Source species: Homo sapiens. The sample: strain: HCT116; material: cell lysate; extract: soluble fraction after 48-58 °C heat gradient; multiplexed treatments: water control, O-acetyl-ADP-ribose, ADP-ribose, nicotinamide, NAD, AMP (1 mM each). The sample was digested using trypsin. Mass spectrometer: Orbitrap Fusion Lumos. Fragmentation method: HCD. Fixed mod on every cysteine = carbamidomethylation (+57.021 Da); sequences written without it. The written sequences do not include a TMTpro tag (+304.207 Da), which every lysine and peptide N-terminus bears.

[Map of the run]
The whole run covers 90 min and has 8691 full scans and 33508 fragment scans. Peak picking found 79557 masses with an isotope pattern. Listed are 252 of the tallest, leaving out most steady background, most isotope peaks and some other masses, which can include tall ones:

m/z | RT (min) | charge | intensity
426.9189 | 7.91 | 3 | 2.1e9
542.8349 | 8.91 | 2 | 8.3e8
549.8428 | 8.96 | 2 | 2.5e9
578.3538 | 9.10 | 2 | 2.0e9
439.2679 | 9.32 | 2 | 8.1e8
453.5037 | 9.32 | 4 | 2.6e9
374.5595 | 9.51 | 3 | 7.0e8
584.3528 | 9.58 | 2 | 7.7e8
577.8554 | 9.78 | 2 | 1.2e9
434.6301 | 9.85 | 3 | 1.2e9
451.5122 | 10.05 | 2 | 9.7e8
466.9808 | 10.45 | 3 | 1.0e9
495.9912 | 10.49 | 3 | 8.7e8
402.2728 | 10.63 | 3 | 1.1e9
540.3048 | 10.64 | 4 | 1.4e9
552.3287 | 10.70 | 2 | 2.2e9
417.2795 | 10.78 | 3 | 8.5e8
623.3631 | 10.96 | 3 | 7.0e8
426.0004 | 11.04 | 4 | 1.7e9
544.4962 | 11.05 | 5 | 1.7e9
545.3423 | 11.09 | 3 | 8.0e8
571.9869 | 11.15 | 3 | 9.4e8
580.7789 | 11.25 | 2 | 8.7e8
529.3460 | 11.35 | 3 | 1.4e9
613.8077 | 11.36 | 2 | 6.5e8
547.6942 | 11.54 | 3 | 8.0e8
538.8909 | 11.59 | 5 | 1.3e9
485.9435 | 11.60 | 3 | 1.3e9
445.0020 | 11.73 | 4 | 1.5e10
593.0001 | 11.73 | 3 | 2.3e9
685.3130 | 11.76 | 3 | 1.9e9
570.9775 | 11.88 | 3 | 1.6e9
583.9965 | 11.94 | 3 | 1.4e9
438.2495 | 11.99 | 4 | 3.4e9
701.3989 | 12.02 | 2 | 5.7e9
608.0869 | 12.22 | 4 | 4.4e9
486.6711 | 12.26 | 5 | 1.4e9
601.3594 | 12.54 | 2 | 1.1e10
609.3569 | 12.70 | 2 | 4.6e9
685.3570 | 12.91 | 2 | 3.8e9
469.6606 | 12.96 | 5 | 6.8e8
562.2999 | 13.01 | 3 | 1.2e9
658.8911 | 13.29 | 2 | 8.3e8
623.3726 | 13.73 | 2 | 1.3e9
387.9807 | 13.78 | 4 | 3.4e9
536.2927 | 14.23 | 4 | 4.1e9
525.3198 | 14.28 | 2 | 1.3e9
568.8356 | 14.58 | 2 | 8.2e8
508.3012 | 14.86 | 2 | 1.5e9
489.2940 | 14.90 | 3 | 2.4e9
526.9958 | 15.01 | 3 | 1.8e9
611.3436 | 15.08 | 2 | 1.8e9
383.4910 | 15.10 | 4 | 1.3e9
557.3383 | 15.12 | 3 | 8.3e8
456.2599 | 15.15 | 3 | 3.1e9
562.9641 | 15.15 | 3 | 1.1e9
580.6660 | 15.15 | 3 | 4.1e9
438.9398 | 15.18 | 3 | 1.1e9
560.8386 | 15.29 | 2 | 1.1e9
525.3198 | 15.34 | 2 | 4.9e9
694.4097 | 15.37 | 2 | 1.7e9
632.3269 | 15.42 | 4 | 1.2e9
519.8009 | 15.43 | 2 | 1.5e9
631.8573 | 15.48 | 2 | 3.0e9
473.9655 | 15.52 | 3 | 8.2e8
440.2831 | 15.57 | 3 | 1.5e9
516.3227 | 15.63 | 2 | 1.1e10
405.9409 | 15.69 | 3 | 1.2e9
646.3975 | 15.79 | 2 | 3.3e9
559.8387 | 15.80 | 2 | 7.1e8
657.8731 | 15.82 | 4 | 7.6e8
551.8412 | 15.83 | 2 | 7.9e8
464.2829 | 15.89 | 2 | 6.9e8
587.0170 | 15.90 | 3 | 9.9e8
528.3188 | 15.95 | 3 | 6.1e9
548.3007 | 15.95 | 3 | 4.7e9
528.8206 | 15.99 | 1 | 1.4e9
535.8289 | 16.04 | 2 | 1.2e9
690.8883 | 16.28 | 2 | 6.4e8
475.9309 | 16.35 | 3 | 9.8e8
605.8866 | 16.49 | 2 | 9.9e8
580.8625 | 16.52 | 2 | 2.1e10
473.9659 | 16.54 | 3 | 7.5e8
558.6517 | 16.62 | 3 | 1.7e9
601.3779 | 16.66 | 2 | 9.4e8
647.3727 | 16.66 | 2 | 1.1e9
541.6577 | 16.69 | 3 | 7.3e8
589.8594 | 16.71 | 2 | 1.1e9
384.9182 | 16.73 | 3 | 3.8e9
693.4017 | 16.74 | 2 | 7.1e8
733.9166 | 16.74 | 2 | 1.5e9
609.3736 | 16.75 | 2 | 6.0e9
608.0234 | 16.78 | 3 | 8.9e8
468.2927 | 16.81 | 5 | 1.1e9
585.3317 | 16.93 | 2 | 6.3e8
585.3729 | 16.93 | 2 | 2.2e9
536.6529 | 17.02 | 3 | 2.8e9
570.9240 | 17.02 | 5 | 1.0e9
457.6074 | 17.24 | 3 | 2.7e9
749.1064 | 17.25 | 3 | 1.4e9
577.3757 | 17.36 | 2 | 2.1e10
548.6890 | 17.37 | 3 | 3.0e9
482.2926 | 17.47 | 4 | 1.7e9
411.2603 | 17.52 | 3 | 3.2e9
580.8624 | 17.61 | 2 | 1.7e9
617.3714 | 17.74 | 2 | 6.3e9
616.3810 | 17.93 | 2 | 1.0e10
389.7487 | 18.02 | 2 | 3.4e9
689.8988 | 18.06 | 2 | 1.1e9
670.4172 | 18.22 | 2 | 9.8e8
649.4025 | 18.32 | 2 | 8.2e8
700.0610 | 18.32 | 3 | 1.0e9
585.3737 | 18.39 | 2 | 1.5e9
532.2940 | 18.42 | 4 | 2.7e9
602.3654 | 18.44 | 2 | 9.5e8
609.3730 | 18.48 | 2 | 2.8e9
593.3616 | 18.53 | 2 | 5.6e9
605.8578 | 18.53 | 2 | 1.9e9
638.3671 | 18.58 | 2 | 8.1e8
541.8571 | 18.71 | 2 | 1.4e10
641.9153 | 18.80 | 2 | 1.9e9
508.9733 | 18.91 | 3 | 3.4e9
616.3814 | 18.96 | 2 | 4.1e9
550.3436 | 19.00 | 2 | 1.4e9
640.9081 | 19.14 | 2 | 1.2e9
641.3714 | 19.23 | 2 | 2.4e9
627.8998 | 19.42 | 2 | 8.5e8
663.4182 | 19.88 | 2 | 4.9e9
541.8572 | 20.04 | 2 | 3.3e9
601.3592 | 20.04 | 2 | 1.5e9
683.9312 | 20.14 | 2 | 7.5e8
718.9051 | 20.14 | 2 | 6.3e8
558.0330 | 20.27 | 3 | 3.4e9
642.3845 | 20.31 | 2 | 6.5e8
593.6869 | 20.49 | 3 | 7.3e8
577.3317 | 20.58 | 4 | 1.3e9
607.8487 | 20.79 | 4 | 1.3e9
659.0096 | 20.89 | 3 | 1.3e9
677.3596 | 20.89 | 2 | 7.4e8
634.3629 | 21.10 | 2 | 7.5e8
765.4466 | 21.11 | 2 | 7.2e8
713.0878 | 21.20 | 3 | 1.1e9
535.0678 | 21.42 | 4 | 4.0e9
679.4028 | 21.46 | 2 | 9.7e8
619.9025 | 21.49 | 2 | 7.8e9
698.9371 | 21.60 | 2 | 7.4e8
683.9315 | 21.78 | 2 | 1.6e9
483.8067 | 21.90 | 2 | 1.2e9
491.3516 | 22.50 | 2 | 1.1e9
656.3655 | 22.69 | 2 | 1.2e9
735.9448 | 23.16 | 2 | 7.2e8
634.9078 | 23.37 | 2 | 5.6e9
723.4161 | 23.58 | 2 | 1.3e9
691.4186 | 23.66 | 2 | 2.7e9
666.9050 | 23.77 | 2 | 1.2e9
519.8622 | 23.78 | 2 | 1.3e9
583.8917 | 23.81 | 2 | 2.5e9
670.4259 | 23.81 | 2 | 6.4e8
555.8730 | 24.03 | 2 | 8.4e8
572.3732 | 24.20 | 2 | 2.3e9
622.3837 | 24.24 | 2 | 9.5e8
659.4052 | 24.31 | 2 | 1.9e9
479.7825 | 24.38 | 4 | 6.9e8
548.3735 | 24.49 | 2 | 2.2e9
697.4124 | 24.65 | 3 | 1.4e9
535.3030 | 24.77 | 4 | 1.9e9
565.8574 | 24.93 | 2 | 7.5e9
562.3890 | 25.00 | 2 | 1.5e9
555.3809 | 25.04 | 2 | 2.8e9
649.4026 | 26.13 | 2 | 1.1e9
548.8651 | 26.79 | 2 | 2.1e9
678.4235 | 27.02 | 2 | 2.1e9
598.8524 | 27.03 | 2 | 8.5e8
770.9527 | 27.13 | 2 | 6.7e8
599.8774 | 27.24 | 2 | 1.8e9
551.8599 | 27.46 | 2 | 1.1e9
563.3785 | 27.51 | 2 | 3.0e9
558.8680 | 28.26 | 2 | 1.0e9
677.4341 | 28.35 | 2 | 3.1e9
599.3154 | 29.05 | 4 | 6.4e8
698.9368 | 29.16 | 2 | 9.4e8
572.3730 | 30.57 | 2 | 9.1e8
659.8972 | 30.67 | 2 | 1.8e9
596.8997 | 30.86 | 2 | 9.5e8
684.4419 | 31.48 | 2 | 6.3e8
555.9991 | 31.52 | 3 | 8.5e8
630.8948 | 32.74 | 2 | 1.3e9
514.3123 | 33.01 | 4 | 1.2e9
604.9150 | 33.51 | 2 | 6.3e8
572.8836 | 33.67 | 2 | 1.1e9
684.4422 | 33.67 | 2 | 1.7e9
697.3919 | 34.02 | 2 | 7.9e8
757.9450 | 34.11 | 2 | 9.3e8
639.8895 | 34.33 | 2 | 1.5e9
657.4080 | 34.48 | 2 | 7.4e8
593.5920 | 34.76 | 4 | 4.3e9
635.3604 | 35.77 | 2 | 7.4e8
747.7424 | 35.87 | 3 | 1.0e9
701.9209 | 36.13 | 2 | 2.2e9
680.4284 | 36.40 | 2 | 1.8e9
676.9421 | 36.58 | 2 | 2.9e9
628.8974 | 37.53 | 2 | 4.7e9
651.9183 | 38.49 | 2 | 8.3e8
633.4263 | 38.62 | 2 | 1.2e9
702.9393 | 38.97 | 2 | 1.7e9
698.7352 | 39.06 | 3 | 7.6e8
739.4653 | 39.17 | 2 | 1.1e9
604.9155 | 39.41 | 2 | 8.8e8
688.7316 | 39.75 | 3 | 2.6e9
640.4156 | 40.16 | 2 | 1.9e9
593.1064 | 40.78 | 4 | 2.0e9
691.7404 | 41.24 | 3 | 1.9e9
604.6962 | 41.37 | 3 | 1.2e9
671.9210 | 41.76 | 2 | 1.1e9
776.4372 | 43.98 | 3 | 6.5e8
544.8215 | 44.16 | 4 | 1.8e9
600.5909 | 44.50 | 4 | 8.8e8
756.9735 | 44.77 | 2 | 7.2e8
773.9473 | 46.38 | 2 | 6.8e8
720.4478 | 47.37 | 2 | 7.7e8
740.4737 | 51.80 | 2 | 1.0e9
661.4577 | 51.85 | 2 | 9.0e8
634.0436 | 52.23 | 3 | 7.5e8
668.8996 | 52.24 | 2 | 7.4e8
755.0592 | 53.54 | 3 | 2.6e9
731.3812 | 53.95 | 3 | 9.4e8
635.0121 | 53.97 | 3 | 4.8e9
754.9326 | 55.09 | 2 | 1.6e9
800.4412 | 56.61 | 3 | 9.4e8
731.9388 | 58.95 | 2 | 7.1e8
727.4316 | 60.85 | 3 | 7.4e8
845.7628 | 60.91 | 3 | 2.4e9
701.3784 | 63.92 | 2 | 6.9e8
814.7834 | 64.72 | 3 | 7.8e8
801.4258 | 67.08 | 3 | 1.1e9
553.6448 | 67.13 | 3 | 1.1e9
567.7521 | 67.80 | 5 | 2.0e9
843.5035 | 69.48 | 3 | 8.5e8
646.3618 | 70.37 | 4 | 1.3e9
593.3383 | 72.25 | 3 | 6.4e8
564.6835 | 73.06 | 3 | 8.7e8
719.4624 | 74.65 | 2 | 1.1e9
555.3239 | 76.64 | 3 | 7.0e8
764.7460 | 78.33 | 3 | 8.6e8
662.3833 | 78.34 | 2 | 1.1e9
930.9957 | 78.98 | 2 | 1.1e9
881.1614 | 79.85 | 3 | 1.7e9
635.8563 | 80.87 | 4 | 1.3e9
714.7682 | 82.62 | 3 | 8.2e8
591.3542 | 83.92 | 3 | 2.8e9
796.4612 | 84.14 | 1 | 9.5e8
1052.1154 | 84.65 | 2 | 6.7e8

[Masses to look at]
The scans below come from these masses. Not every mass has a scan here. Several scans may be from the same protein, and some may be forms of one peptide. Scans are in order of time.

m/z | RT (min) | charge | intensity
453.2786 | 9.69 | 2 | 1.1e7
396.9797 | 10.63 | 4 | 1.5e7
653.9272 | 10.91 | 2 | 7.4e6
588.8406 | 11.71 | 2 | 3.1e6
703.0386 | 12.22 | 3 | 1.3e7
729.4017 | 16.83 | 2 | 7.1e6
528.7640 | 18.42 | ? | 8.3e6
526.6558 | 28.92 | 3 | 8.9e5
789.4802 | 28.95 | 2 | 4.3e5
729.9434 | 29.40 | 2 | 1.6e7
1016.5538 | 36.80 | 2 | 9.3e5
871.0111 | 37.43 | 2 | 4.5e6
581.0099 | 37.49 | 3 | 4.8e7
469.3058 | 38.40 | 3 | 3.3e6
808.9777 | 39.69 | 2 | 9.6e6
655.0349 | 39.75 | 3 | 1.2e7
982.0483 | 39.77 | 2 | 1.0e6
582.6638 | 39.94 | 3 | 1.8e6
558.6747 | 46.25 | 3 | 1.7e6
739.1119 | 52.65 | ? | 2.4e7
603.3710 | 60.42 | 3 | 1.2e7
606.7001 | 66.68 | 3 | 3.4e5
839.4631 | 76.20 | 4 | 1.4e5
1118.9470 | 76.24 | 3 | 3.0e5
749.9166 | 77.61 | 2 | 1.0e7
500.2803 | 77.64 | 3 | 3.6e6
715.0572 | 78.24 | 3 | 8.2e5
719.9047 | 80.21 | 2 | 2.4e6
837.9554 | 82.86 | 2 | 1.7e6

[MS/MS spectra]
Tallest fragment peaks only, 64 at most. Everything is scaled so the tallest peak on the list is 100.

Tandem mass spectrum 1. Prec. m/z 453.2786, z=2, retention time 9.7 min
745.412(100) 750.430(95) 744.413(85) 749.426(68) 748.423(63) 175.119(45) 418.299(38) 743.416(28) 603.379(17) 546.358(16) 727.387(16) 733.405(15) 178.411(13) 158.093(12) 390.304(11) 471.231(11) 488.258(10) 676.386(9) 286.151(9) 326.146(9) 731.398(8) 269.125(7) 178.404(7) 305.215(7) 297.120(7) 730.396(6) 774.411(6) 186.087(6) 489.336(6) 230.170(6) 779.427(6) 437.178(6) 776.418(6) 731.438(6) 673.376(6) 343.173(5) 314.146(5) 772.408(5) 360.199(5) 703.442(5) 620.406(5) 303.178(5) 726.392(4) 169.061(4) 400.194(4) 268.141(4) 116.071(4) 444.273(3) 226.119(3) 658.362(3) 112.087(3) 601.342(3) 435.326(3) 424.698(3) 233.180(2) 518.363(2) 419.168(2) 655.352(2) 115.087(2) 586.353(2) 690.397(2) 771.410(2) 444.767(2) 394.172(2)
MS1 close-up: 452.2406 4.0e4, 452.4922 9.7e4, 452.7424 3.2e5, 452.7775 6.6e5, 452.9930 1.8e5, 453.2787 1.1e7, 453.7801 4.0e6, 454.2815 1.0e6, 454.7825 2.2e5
Candidates:
* LAGGAGR (confidence 50%)
Peak assignments:
imm(R-NH3)	112.087
y1-NH3	158.093
y1	175.119
int AGG	186.087
y3-NH3	286.151
y3	303.178
tag ion	305.215
y4-NH3	343.173
y4	360.199
a1	390.304
y5-NH3	400.194
b1	418.299
precursor-H2O++	444.273
precursor-NH3++	444.767
y6-NH3	471.231
y6	488.258
b2	489.336
a3	518.363
b3	546.358
b4	603.379
a6	703.442
b6	731.438

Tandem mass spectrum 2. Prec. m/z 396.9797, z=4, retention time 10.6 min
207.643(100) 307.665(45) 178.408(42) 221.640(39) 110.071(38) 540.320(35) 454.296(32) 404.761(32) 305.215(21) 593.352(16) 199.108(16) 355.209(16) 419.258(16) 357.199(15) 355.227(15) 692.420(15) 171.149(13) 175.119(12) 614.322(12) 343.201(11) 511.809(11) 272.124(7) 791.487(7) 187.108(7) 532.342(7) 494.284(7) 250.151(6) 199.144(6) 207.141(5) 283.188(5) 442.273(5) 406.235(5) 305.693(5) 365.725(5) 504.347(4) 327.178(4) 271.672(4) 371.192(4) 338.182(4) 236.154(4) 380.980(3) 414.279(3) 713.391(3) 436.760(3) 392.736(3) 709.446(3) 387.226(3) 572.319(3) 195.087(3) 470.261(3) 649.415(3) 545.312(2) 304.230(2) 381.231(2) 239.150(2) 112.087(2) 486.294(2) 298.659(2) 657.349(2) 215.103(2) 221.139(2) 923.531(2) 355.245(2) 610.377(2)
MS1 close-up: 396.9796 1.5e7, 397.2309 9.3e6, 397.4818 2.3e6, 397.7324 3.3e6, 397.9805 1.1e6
Candidates:
* HGDVVVVRPM[Oxidation]R (confidence 99%)
Peak assignments:
imm(H)	110.071
imm(R-NH3)	112.087
y1	175.119
b1++	221.640
b2++	250.151
int GDV	272.124
b3-H2O++	298.659
tag ion	305.215
b3++	307.665
y3-CH4SO	355.209
y6-CH4SO++	355.227
int VVR	355.245
b4++	357.199
int GDVV	371.192
precursor-CH4SO++++	380.980
precursor-CH4SO++++ isotope	381.231
y6++	387.226
y7-CH4SO++	404.761
a1	414.279
y7++	436.760
b1	442.273
y8-CH4SO++	454.296
y8++	486.294
y10-CH4SO++	540.320
y10++	572.319
y5-CH4SO	610.377
b3	614.322
y5-NH3	657.349
y6-CH4SO	709.446
b4	713.391

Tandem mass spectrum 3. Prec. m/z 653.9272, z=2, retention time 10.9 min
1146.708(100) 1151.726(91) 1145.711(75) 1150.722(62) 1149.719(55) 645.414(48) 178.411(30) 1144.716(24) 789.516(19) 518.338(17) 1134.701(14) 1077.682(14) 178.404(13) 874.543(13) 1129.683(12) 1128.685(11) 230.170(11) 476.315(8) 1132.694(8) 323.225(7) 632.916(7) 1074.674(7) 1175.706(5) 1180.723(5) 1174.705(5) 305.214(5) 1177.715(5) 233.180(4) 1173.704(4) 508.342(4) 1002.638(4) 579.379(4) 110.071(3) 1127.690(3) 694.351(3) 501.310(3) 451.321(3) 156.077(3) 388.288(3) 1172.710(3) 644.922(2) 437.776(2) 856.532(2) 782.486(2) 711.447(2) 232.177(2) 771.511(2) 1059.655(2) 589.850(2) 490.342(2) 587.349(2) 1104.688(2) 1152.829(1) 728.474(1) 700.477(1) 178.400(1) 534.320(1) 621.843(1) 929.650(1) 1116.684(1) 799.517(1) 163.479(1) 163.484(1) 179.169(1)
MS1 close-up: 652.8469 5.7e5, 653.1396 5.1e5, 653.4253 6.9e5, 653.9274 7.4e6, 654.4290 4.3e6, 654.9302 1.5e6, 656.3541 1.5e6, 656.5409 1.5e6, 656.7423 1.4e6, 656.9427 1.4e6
Candidates:
* GRPIAGK (confidence 90%)
Peak assignments:
tag ion	305.214
y1	451.321
a2	490.342
b2-NH3	501.310
y2	508.342
b2	518.338
y3	579.379
precursor-H2O++	644.922
precursor-NH3++	645.414
a4	700.477
b4-NH3	711.447
b4	728.474
a5	771.511
b5-NH3	782.486
y5	789.516
b5	799.517
b6	856.532

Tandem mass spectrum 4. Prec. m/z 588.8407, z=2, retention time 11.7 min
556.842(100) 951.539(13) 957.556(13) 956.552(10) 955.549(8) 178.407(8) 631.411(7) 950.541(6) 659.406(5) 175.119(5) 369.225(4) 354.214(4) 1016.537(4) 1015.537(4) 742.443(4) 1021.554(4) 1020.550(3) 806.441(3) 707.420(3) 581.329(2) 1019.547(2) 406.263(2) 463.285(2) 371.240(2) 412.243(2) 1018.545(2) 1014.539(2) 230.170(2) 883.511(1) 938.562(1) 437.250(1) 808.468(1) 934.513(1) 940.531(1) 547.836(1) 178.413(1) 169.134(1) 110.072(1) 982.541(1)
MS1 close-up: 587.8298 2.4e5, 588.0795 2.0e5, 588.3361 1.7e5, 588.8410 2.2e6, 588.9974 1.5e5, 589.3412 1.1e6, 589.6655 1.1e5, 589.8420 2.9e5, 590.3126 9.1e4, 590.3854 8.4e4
Candidates:
* TGPVM[Oxidation]PVR (confidence 80%)
Peak assignments:
y1	175.119
y3-NH3	354.214
y3	371.240
b1	406.263
b2	463.285
precursor-CH4SO++	556.842
a4	631.411
b4	659.406
y7-CH4SO	707.420
b5-CH4SO	742.443
b5	806.441
b7-CH4SO	938.562

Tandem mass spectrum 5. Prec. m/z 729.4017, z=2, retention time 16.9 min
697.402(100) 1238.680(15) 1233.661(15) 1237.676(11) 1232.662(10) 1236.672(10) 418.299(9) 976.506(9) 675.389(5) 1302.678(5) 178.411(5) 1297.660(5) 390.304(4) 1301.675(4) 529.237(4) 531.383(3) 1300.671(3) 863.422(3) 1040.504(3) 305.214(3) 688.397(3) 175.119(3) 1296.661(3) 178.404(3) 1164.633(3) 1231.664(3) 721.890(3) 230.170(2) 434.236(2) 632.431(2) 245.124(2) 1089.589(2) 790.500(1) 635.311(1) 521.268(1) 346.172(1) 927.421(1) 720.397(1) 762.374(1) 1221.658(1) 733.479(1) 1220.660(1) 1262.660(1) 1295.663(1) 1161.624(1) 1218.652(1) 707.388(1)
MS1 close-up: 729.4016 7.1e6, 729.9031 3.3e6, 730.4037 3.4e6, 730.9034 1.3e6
Candidates:
* ILTTGM[Oxidation]SATSR (confidence 90%)
Peak assignments:
y1	175.119
y2-NH3	245.124
tag ion	305.214
y3-NH3	346.172
a1	390.304
b1	418.299
y4	434.236
y5	521.268
b2	531.383
b3	632.431
precursor-CH4SO++	697.402
precursor-H2O++	720.397
b4	733.479
y8-CH4SO	762.374
b5	790.500
y9-CH4SO	863.422
y9	927.421
y10-CH4SO	976.506
y10	1040.504

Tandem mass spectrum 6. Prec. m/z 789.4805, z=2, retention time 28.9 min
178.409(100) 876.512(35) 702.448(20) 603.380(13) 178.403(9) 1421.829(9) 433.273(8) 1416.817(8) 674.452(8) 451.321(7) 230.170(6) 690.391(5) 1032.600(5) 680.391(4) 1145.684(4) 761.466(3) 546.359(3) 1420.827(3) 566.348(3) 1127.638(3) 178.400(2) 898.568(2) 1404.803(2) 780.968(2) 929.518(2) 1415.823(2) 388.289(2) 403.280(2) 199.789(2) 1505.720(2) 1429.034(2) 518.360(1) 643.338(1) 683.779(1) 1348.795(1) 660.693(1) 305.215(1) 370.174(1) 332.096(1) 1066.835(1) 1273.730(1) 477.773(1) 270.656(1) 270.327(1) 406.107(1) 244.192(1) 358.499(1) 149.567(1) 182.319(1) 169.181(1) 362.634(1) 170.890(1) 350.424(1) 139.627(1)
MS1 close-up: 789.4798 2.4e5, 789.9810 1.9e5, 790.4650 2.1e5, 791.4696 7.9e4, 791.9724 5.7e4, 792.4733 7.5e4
Candidates:
* QLGVPVNDK (confidence 99%)
Peak assignments:
tag ion	305.215
b1	433.273
y1	451.321
a2	518.360
b2	546.359
y2	566.348
b3	603.380
a4	674.452
y3	680.391
b4	702.448
precursor-NH3++	780.968
y5	876.512
b6	898.568
y7	1032.600
b8	1127.638
y8	1145.684

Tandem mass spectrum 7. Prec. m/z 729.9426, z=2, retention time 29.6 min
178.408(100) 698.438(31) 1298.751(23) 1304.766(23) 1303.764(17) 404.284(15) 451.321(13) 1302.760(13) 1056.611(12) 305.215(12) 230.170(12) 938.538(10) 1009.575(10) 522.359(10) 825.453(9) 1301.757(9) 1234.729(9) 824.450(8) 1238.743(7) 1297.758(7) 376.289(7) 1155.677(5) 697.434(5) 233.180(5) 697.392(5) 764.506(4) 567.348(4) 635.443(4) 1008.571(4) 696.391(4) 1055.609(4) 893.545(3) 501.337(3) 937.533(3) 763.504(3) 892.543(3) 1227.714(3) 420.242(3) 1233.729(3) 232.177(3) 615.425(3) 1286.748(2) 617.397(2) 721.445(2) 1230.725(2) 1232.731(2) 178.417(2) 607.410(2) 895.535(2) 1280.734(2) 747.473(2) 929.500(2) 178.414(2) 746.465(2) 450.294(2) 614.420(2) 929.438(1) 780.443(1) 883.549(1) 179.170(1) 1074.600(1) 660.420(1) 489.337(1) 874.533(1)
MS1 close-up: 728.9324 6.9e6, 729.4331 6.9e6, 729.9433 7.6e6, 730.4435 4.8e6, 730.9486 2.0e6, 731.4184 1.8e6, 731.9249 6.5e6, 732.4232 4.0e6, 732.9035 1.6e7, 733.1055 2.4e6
Candidates:
* VYEQLAK (confidence 99%)
Peak assignments:
tag ion	305.215
a1	376.289
b1	404.284
y1	451.321
y2	522.359
b2	567.348
y3	635.443
b3	696.391
y4	763.504
b4	824.450
y5-H2O	874.533
y5	892.543
y5 isotope	893.545
b5	937.533
b6	1008.571
y6	1055.609

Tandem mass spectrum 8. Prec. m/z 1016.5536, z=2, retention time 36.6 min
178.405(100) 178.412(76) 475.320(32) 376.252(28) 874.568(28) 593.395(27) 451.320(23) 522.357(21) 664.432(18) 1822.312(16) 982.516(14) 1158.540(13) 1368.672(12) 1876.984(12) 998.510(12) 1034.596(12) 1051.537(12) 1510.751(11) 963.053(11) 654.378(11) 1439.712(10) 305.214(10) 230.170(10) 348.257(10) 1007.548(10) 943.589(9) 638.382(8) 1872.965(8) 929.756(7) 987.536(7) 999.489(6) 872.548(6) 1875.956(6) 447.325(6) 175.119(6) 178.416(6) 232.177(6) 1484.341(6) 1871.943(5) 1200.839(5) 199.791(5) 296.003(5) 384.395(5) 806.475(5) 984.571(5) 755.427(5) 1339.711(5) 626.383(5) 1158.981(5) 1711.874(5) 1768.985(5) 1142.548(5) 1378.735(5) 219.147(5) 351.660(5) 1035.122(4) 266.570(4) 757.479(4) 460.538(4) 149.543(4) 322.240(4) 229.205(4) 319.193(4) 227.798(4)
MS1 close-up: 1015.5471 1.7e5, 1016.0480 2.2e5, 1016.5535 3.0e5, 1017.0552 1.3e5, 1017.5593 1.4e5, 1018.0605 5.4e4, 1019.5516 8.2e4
Candidates: unassigned

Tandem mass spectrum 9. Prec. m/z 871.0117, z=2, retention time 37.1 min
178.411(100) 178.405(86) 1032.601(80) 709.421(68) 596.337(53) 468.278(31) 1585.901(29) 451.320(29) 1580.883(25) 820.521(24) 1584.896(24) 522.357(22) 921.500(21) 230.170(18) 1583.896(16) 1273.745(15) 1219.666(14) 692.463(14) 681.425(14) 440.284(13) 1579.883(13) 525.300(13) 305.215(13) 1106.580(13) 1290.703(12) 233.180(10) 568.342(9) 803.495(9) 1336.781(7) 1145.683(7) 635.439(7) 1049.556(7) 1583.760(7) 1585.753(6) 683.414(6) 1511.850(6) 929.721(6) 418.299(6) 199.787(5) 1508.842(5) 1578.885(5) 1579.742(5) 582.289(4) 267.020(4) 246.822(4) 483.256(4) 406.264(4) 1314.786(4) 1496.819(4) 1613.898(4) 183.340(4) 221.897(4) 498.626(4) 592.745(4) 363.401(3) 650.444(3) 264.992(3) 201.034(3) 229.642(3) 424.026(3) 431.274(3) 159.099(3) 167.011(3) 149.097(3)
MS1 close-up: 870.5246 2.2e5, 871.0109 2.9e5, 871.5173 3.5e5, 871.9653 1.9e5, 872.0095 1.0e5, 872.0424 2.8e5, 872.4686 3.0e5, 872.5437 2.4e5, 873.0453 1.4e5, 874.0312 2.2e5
Candidates:
* YGALPDQGIAK (confidence 99%)
Peak assignments:
tag ion	305.215
a1	440.284
y1	451.320
b1	468.278
y2	522.357
b2	525.300
a3	568.342
int PDQGIA	582.289
b3	596.337
y3	635.439
a4	681.425
y4	692.463
b4	709.421
y5-NH3	803.495
y5	820.521
b6	921.500
y7	1032.601
b7	1049.556
b8	1106.580
y8	1145.683
b9	1219.666
y10	1273.745
b10	1290.703

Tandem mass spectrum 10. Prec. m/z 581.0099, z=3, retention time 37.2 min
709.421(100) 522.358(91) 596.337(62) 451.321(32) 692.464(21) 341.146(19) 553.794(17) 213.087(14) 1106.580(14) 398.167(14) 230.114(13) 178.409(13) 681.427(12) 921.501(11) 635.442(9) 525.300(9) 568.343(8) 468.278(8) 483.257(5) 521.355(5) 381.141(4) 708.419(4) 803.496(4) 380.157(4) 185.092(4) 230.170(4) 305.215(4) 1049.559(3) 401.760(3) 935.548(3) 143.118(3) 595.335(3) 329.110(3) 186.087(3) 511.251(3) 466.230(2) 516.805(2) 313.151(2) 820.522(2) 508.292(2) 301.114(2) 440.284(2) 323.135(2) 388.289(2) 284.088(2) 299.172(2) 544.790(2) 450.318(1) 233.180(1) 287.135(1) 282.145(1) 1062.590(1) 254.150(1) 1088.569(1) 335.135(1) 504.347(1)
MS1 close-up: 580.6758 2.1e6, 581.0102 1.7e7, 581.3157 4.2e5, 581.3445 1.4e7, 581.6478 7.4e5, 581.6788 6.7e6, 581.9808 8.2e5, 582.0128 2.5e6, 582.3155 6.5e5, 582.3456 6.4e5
The same neutral mass as scan 9, in a different charge state and at about the same time. Recurring here: scan 9's b6, b7, b8, y1, y2, y3, y4 and y5.
Candidates:
* YGALPDQGIAK (confidence 99%)
Peak assignments:
int PD-CO	185.092
int QG	186.087
int PD	213.087
int QGI	299.172
int DQG	301.114
tag ion	305.215
int PDQ	341.146
int PDQG	398.167
a1	440.284
y1	451.321
b1	468.278
y2-H2O	504.347
y7-NH3++	508.292
int PDQGI	511.251
y7++	516.805
y2	522.358
b2	525.300
a3	568.343
b3	596.337
y3	635.442
a4	681.427
y4	692.464
b4	709.421
y5-NH3	803.496
y5	820.522
b6	921.501
y6	935.548
b7	1049.559
b8-H2O	1088.569
b8	1106.580

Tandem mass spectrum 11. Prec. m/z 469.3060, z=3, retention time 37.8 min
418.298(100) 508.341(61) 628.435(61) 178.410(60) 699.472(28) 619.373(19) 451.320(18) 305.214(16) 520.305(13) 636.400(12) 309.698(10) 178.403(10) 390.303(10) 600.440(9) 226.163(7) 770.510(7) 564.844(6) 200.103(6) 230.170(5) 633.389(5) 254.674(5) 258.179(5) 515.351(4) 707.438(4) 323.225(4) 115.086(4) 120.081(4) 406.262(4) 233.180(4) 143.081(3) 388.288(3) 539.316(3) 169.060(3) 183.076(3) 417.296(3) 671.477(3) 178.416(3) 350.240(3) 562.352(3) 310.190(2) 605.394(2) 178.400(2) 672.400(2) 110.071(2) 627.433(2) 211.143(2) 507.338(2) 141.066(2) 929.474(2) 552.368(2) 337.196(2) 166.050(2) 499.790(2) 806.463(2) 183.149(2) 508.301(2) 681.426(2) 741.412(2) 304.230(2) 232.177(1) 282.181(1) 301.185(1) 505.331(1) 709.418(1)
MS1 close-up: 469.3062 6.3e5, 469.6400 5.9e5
Candidates:
* LPLAAQGK (confidence 99%)
Peak assignments:
int AA-CO	115.086
int AA	143.081
int PL-CO	183.149
int AQ	200.103
int PL	211.143
y1++	226.163
y2++	254.674
int PLA	282.181
tag ion	305.214
y3-NH3++	310.190
a1	390.303
b1	418.298
y1	451.320
y2	508.341
b2	515.351
a3	600.440
y3-NH3	619.373
b3	628.435
y3	636.400
a4	671.477
b4	699.472
y4	707.438
b5	770.510

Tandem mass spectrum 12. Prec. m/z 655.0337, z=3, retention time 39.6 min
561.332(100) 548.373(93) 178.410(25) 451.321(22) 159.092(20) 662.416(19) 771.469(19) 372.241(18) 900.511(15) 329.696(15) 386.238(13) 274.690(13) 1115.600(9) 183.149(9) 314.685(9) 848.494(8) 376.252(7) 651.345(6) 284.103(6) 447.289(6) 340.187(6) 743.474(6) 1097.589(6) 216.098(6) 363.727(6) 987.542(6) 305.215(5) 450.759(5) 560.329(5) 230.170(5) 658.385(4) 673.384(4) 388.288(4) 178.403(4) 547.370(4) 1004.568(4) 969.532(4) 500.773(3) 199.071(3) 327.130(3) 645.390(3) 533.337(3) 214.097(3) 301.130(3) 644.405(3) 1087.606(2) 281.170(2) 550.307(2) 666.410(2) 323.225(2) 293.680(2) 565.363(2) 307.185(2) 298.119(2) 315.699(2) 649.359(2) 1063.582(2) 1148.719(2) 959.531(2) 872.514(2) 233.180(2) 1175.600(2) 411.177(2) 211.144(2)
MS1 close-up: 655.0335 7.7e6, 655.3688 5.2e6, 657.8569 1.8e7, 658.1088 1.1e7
Candidates:
* AANPIESQWNPK (confidence 99%)
Peak assignments:
imm(W)	159.092
int PI-CO	183.149
int PI	211.144
int SQ	216.098
y2++	274.690
int WN	301.130
tag ion	305.215
int PIE	340.187
b1	376.252
b2	447.289
y1	451.321
a3	533.337
y2	548.373
b3	561.332
y3-H2O	644.405
y3-NH3	645.390
precursor-NH3+++	649.359
b4	658.385
y3	662.416
a5	743.474
b5	771.469
y4	848.494
a6	872.514
b6	900.511
y5-NH3	959.531
b7-H2O	969.532
b7	987.542
y6	1063.582
a8	1087.606
b8-H2O	1097.589
b8	1115.600
y7-NH3	1175.600

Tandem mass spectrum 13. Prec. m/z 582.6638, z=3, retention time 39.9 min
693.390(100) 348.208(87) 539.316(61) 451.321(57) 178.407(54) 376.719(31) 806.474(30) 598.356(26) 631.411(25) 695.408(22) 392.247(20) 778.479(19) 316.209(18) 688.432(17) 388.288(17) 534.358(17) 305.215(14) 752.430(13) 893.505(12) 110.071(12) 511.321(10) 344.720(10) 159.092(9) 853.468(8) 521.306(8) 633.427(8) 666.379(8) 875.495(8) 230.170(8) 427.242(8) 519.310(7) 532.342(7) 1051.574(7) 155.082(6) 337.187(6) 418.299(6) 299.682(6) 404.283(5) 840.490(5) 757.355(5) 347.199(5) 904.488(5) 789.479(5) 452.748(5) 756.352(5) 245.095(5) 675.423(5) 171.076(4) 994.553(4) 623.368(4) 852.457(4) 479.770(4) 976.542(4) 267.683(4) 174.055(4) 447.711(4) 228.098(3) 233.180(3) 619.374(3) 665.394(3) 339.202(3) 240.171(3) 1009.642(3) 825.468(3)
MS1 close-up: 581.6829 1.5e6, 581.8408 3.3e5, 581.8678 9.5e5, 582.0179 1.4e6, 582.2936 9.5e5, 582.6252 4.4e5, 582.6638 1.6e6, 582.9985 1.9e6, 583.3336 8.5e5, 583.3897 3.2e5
Candidates:
* SFPGISTGPM[Oxidation]K (confidence 99%)
Peak assignments:
int PG	155.082
int PM[Oxidation]	245.095
y2-CH4SO++	267.683
y2++	299.682
tag ion	305.215
y3-CH4SO++	316.209
y4-CH4SO++	344.720
y3++	348.208
y4++	376.719
b1	392.247
y5++	427.242
y1	451.321
a2	511.321
b2-H2O	521.306
y2-CH4SO	534.358
b2	539.316
y2	598.356
y3-CH4SO	631.411
a4	665.394
y4-CH4SO	688.432
b4	693.390
y3	695.408
y4	752.430
a5	778.479
y5-CH4SO	789.479
b5	806.474
b6-H2O	875.495
b6	893.505
b7-H2O	976.542
b7	994.553
b8	1051.574

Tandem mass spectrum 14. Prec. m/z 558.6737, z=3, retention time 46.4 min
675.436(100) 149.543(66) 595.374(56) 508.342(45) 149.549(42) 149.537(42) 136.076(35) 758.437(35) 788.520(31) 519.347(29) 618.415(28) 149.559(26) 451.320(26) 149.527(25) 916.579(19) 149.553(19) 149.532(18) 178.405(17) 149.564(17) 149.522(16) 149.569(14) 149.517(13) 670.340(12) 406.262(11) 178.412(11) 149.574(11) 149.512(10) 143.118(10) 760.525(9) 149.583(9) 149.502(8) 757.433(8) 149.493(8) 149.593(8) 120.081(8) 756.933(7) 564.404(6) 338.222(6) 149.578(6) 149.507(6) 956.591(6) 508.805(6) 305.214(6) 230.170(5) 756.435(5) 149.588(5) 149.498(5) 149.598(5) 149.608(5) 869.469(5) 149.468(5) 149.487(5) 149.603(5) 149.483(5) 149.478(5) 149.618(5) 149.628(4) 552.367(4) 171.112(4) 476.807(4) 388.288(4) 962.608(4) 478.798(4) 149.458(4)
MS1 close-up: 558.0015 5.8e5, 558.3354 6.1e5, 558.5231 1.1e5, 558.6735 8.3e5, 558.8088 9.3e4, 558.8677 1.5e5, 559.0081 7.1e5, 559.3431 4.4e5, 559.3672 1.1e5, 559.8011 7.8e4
Candidates:
* TLVGLQYSGK (confidence 99%)
Peak assignments:
imm(Y)	136.076
int GL-CO	143.118
int GL	171.112
tag ion	305.214
b1	406.262
y1	451.320
y2	508.342
b2	519.347
y3	595.374
b3	618.415
b4	675.436
y4	758.437
a5	760.525
b5	788.520
y5-NH3	869.469
b6	916.579

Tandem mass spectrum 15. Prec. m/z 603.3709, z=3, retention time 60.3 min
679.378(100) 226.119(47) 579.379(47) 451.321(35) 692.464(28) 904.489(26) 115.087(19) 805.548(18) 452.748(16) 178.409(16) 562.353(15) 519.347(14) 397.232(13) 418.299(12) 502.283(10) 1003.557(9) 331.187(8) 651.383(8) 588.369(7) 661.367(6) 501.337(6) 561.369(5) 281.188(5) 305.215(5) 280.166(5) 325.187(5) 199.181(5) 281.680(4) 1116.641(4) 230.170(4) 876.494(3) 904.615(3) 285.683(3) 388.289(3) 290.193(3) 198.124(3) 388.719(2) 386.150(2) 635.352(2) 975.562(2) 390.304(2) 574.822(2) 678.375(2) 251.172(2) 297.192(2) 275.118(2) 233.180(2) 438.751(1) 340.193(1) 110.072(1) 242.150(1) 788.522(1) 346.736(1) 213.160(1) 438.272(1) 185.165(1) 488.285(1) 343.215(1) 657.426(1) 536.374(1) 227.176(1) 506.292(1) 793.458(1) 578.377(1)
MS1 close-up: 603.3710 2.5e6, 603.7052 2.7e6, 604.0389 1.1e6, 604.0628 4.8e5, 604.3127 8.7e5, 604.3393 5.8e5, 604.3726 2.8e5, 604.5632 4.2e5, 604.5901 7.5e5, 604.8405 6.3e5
Candidates:
* ITCPQVLIQK (confidence 99%)
Peak assignments:
int VL-CO	185.165
int PQ-CO	198.124
int LI-CO	199.181
int VL	213.160
int PQ	226.119
int LI	227.176
int IQ	242.150
y2-NH3++	281.680
y2++	290.193
tag ion	305.215
int PQV	325.187
y3++	346.736
int CPQ	386.150
a1	390.304
b1	418.299
int PQVL	438.272
y1	451.321
b2-H2O	501.337
b2	519.347
y2-H2O	561.369
y2-NH3	562.353
y2	579.379
a3	651.383
b3-H2O	661.367
b3	679.378
y3	692.464
y4-NH3	788.522
y4	805.548
a5	876.494
b5	904.489
y5	904.615
a6	975.562
b6	1003.557
b7	1116.641

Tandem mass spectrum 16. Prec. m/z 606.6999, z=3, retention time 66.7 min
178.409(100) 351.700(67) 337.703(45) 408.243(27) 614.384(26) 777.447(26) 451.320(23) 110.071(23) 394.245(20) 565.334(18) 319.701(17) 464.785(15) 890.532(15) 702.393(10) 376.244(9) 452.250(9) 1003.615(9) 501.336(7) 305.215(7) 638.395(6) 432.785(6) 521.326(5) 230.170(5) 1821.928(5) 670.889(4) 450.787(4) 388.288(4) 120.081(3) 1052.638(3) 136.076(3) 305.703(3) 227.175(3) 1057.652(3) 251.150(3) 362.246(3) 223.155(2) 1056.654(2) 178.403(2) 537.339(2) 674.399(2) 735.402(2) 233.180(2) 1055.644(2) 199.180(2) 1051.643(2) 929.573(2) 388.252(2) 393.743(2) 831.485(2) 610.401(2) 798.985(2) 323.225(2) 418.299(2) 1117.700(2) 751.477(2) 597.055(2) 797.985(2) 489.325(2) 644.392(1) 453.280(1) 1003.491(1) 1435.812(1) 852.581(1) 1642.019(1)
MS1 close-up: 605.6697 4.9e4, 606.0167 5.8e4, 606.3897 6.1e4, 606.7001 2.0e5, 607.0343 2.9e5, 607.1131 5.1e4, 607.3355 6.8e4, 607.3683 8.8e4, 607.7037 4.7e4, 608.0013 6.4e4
Candidates:
* M[Oxidation]IHILLYYK (confidence 99%)
Peak assignments:
imm(H)	110.071
imm(Y)	136.076
int IL-CO	199.180
int IH-CO	223.155
int IL	227.175
int IH	251.150
tag ion	305.215
b3++	351.700
b4++	408.243
y1	451.320
b1	452.250
b5++	464.785
b2-CH4SO	501.336
b6++	521.326
a2	537.339
b2	565.334
y2	614.384
b3-CH4SO	638.395
a3	674.399
b3	702.393
b4-CH4SO	751.477
y3	777.447
y4	890.532
y5	1003.615

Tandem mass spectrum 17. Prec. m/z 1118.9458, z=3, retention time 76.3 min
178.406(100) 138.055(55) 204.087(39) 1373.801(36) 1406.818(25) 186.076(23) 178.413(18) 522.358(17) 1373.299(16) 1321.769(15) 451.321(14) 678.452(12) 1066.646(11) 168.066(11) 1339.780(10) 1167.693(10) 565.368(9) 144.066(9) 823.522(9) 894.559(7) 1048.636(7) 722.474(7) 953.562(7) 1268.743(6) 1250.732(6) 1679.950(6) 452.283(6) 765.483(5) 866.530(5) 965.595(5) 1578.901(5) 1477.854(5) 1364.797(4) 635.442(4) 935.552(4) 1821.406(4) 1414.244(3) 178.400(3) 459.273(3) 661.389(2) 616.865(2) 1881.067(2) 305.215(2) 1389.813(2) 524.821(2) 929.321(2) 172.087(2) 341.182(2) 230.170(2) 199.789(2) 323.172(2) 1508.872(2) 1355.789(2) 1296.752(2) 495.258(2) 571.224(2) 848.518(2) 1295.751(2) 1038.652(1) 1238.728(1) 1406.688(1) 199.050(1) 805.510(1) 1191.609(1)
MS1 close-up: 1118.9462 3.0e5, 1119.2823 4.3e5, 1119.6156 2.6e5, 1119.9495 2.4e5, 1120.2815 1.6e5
Candidates:
* FIISTSITTAPAATTAATSLAK, carrying O-linked sugar of composition HexNAc3 (+609.238 Da) at an undetermined site (confidence 90%)
Peak assignments:
HexNAc fragment	138.055
HexNAc fragment	144.066
HexNAc-2H2O	168.066
HexNAc-H2O	186.076
HexNAc	204.087
tag ion	305.215
int TAPA	341.182
y1	451.321
b1	452.283
y2	522.358
y8-H2O++	524.821
b2	565.368
y3	635.442
b3	678.452
y4	722.474
b4	765.483
y5-H2O	805.510
y5	823.522
b5-H2O	848.518
b5	866.530
y6	894.559
b6-H2O	935.552
b6	953.562
y7	965.595
a7	1038.652
b7-H2O	1048.636
b7	1066.646
b8	1167.693
y10	1238.728
b9-H2O	1250.732
b9	1268.743
b10-H2O	1321.769
b10	1339.780
Y0++	1373.299
Y0++ isotope	1373.801
y12	1406.818
y13	1477.854
b13	1578.901
b14	1679.950

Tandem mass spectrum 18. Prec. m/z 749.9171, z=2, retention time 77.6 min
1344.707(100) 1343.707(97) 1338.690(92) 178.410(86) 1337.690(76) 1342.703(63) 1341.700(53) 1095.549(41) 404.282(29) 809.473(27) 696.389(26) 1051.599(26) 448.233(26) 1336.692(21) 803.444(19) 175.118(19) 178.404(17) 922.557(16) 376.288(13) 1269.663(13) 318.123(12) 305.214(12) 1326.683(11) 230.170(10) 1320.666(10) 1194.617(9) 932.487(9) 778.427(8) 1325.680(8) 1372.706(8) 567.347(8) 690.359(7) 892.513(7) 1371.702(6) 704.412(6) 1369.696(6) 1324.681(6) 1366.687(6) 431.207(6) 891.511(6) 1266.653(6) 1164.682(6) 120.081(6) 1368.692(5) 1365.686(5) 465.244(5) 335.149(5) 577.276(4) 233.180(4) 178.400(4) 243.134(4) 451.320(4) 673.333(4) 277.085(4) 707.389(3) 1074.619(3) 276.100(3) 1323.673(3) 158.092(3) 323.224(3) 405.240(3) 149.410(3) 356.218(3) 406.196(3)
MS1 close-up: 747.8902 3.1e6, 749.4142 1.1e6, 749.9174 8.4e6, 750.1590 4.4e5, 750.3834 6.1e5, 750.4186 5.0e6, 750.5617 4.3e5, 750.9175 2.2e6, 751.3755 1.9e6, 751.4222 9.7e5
Candidates:
* VYEILELCR (confidence 99%)
Peak assignments:
y1-NH3	158.092
y1	175.118
tag ion	305.214
y2-NH3	318.123
y2	335.149
int EIL	356.218
a1	376.288
b1	404.282
int YEI	406.196
y3-NH3	431.207
y3	448.233
b2	567.347
y4	577.276
y5-NH3	673.333
y5	690.359
b3	696.389
y6	803.444
b4	809.473
b5	922.557
y7	932.487
b6	1051.599
y8	1095.549
b7	1164.682

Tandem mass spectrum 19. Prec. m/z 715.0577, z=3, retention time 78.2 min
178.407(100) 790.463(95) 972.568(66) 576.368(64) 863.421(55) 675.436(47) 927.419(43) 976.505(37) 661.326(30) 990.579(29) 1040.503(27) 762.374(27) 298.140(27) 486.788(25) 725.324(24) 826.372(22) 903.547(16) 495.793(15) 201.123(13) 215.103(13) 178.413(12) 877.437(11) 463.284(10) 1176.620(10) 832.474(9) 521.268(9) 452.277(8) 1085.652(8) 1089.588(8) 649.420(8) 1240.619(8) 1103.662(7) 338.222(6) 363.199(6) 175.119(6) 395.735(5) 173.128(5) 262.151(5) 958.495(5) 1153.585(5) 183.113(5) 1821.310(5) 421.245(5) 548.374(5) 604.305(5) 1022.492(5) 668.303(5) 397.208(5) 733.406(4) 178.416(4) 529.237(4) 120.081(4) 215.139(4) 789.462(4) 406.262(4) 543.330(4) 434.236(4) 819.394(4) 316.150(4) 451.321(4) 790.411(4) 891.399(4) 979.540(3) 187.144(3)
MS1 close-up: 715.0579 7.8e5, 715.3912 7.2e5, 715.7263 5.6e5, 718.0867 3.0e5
Relative to scan 5, the neutral mass is about 685.36 Da heavier. Shared peaks include scan 5's y1, y4, y5, y9 and y10. Moved by the same mass: that scan's b1 to 1103.662 (b8 here).
Candidates:
* TGIVDISILTTGM[Oxidation]SATSR (confidence 99%)
Peak assignments:
int IS-CO	173.128
y1	175.119
int IS-H2O	183.113
int LT-CO	187.144
int IS	201.123
int VD	215.103
int LT	215.139
y2	262.151
int DIS-H2O	298.140
int DIS	316.150
y3	363.199
b1	406.262
y4	434.236
b2	463.284
y5	521.268
a3	548.374
b3	576.368
y6-CH4SO	604.305
y7-CH4SO	661.326
y6	668.303
b4	675.436
y7	725.324
y8-CH4SO	762.374
b5	790.463
y8	826.372
y9-CH4SO	863.421
b6	903.547
y9	927.419
b7-H2O	972.568
y10-CH4SO	976.505
b7	990.579
y10-H2O	1022.492
y10	1040.503
b8-H2O	1085.652
y11-CH4SO	1089.588
b8	1103.662
y11	1153.585
y12-CH4SO	1176.620
y12	1240.619
Likely co-fragmented peptide: EADLVFISVNTPTK [z=3] - y1 451.321, y3 649.420, b4 733.406, b5 832.474, b6 979.540

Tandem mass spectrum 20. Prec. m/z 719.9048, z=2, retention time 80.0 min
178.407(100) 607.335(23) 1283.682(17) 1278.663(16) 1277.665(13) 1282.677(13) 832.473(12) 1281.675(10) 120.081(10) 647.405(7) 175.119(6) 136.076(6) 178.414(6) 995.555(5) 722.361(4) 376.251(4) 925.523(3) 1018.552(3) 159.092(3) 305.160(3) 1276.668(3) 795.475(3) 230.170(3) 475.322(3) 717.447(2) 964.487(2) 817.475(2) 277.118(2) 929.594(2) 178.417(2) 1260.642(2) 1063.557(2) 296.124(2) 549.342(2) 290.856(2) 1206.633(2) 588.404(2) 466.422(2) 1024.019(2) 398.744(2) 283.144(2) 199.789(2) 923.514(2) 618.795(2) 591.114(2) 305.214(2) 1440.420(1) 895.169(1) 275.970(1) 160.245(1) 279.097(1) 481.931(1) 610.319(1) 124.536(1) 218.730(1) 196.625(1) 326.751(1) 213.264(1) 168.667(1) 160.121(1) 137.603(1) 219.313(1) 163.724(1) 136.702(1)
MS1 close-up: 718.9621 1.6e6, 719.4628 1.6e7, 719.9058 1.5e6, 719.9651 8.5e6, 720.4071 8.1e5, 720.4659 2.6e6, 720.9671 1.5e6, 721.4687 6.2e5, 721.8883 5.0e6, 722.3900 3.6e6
Candidates:
* AVIEDWVFR (confidence 99%)
Peak assignments:
imm(F)	120.081
imm(W)	159.092
y1	175.119
y2-NH3	305.160
tag ion	305.214
b1	376.251
b2	475.322
b3	588.404
y4	607.335
b4	717.447
y5	722.361
b5	832.473
y7	964.487
b6	1018.552
y8	1063.557

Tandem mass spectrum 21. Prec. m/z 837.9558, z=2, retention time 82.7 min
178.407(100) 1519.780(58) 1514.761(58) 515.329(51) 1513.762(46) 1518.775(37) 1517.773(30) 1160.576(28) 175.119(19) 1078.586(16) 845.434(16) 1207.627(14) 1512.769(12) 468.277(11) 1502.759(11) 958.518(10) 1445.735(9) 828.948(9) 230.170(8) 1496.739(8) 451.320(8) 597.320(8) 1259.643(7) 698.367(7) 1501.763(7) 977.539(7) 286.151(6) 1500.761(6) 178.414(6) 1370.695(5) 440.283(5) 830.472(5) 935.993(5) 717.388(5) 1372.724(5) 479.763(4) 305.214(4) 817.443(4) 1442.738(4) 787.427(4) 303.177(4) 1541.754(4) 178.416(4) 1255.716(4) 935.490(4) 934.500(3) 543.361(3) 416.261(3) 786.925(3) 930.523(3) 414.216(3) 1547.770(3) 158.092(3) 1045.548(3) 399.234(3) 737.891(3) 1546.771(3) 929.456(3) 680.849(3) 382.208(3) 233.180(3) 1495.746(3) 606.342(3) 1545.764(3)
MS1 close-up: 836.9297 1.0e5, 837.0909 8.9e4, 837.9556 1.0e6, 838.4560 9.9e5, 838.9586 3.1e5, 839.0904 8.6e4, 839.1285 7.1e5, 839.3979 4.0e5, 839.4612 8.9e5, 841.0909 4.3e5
Candidates:
* YETFISDVLQR (confidence 99%)
Peak assignments:
y1-NH3	158.092
y1	175.119
y2-NH3	286.151
y2	303.177
tag ion	305.214
y3-NH3	399.234
y3	416.261
a1	440.283
b1	468.277
y4	515.329
b2	597.320
b3	698.367
y6	717.388
a4	817.443
precursor-H2O++	828.948
y7	830.472
b4	845.434
a5	930.523
b5	958.518
y8	977.539
b6	1045.548
y9	1078.586
b7	1160.576
y10	1207.627
b8	1259.643
b9	1372.724

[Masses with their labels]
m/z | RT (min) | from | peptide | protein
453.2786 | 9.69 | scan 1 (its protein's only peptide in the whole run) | LAGGAGR (uncertain) | CNTNAP3B (or a close relative), if the peptide is right (rests on one peptide)
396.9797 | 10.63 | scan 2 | HGDVVVVRPM[Oxidation]R | CTU2
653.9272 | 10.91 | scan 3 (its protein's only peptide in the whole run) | GRPIAGK | CCS (rests on one peptide)
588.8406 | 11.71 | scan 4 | TGPVM[Oxidation]PVR (uncertain) | RPL13, if the peptide is right
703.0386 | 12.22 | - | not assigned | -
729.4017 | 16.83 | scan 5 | ILTTGM[Oxidation]SATSR | MCM4
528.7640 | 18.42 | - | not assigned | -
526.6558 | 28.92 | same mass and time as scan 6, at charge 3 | QLGVPVNDK | PSMD10
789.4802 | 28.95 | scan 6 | QLGVPVNDK | PSMD10
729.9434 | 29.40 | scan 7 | VYEQLAK | UXT
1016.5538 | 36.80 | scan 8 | not assigned | -
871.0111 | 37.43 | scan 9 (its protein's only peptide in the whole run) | YGALPDQGIAK | IGBP1 (rests on one peptide)
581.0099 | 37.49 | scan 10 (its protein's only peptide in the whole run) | YGALPDQGIAK | IGBP1 (rests on one peptide)
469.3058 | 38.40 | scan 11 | LPLAAQGK | UBE3A
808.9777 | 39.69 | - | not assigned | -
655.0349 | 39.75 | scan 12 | AANPIESQWNPK | MCM4
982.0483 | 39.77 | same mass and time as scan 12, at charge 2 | AANPIESQWNPK | MCM4
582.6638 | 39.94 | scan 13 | SFPGISTGPM[Oxidation]K | LAMB1
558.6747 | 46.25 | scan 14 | TLVGLQYSGK | ARL8B (or a close relative)
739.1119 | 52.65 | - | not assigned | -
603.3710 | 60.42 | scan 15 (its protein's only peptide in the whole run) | ITCPQVLIQK | UBR1 (rests on one peptide)
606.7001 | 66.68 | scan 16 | M[Oxidation]IHILLYYK | PSMD10
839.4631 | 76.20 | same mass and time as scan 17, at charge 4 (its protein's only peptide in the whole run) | FIISTSITTAPAATTAATSLAK, carrying O-linked sugar of composition HexNAc3 (+609.238 Da) at an undetermined site | PHACTR4 (rests on one peptide)
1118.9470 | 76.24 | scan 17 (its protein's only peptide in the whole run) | FIISTSITTAPAATTAATSLAK, carrying O-linked sugar of composition HexNAc3 (+609.238 Da) at an undetermined site | PHACTR4 (rests on one peptide)
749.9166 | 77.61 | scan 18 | VYEILELCR | UBE3A
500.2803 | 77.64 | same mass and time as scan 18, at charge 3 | VYEILELCR | UBE3A
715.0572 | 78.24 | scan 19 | TGIVDISILTTGM[Oxidation]SATSR | MCM4
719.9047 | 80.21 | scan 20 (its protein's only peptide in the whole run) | AVIEDWVFR | MEAK7 (rests on one peptide)
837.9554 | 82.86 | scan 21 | YETFISDVLQR | UXT

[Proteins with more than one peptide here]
- Scans 5, 12 and 19: 3 peptides of DNA replication licensing factor MCM4 (MCM4, P33991). These scans cover residues 616-627 and 778-795 of its 863 residues.
- Scans 6 and 16: 2 peptides of 26S proteasome non-ATPase regulatory subunit 10 (PSMD10, O75832). These scans cover residues 61-69 and 154-162 of its 226 residues.
- Scans 7 and 21: 2 peptides of Protein UXT (UXT, Q9UBK9). These scans cover residues 20-30 and 42-48 of its 157 residues.
- Scans 11 and 18: 2 peptides of Ubiquitin-protein ligase E3A (UBE3A, Q05086). These scans cover residues 133-141 and 316-323 of its 875 residues.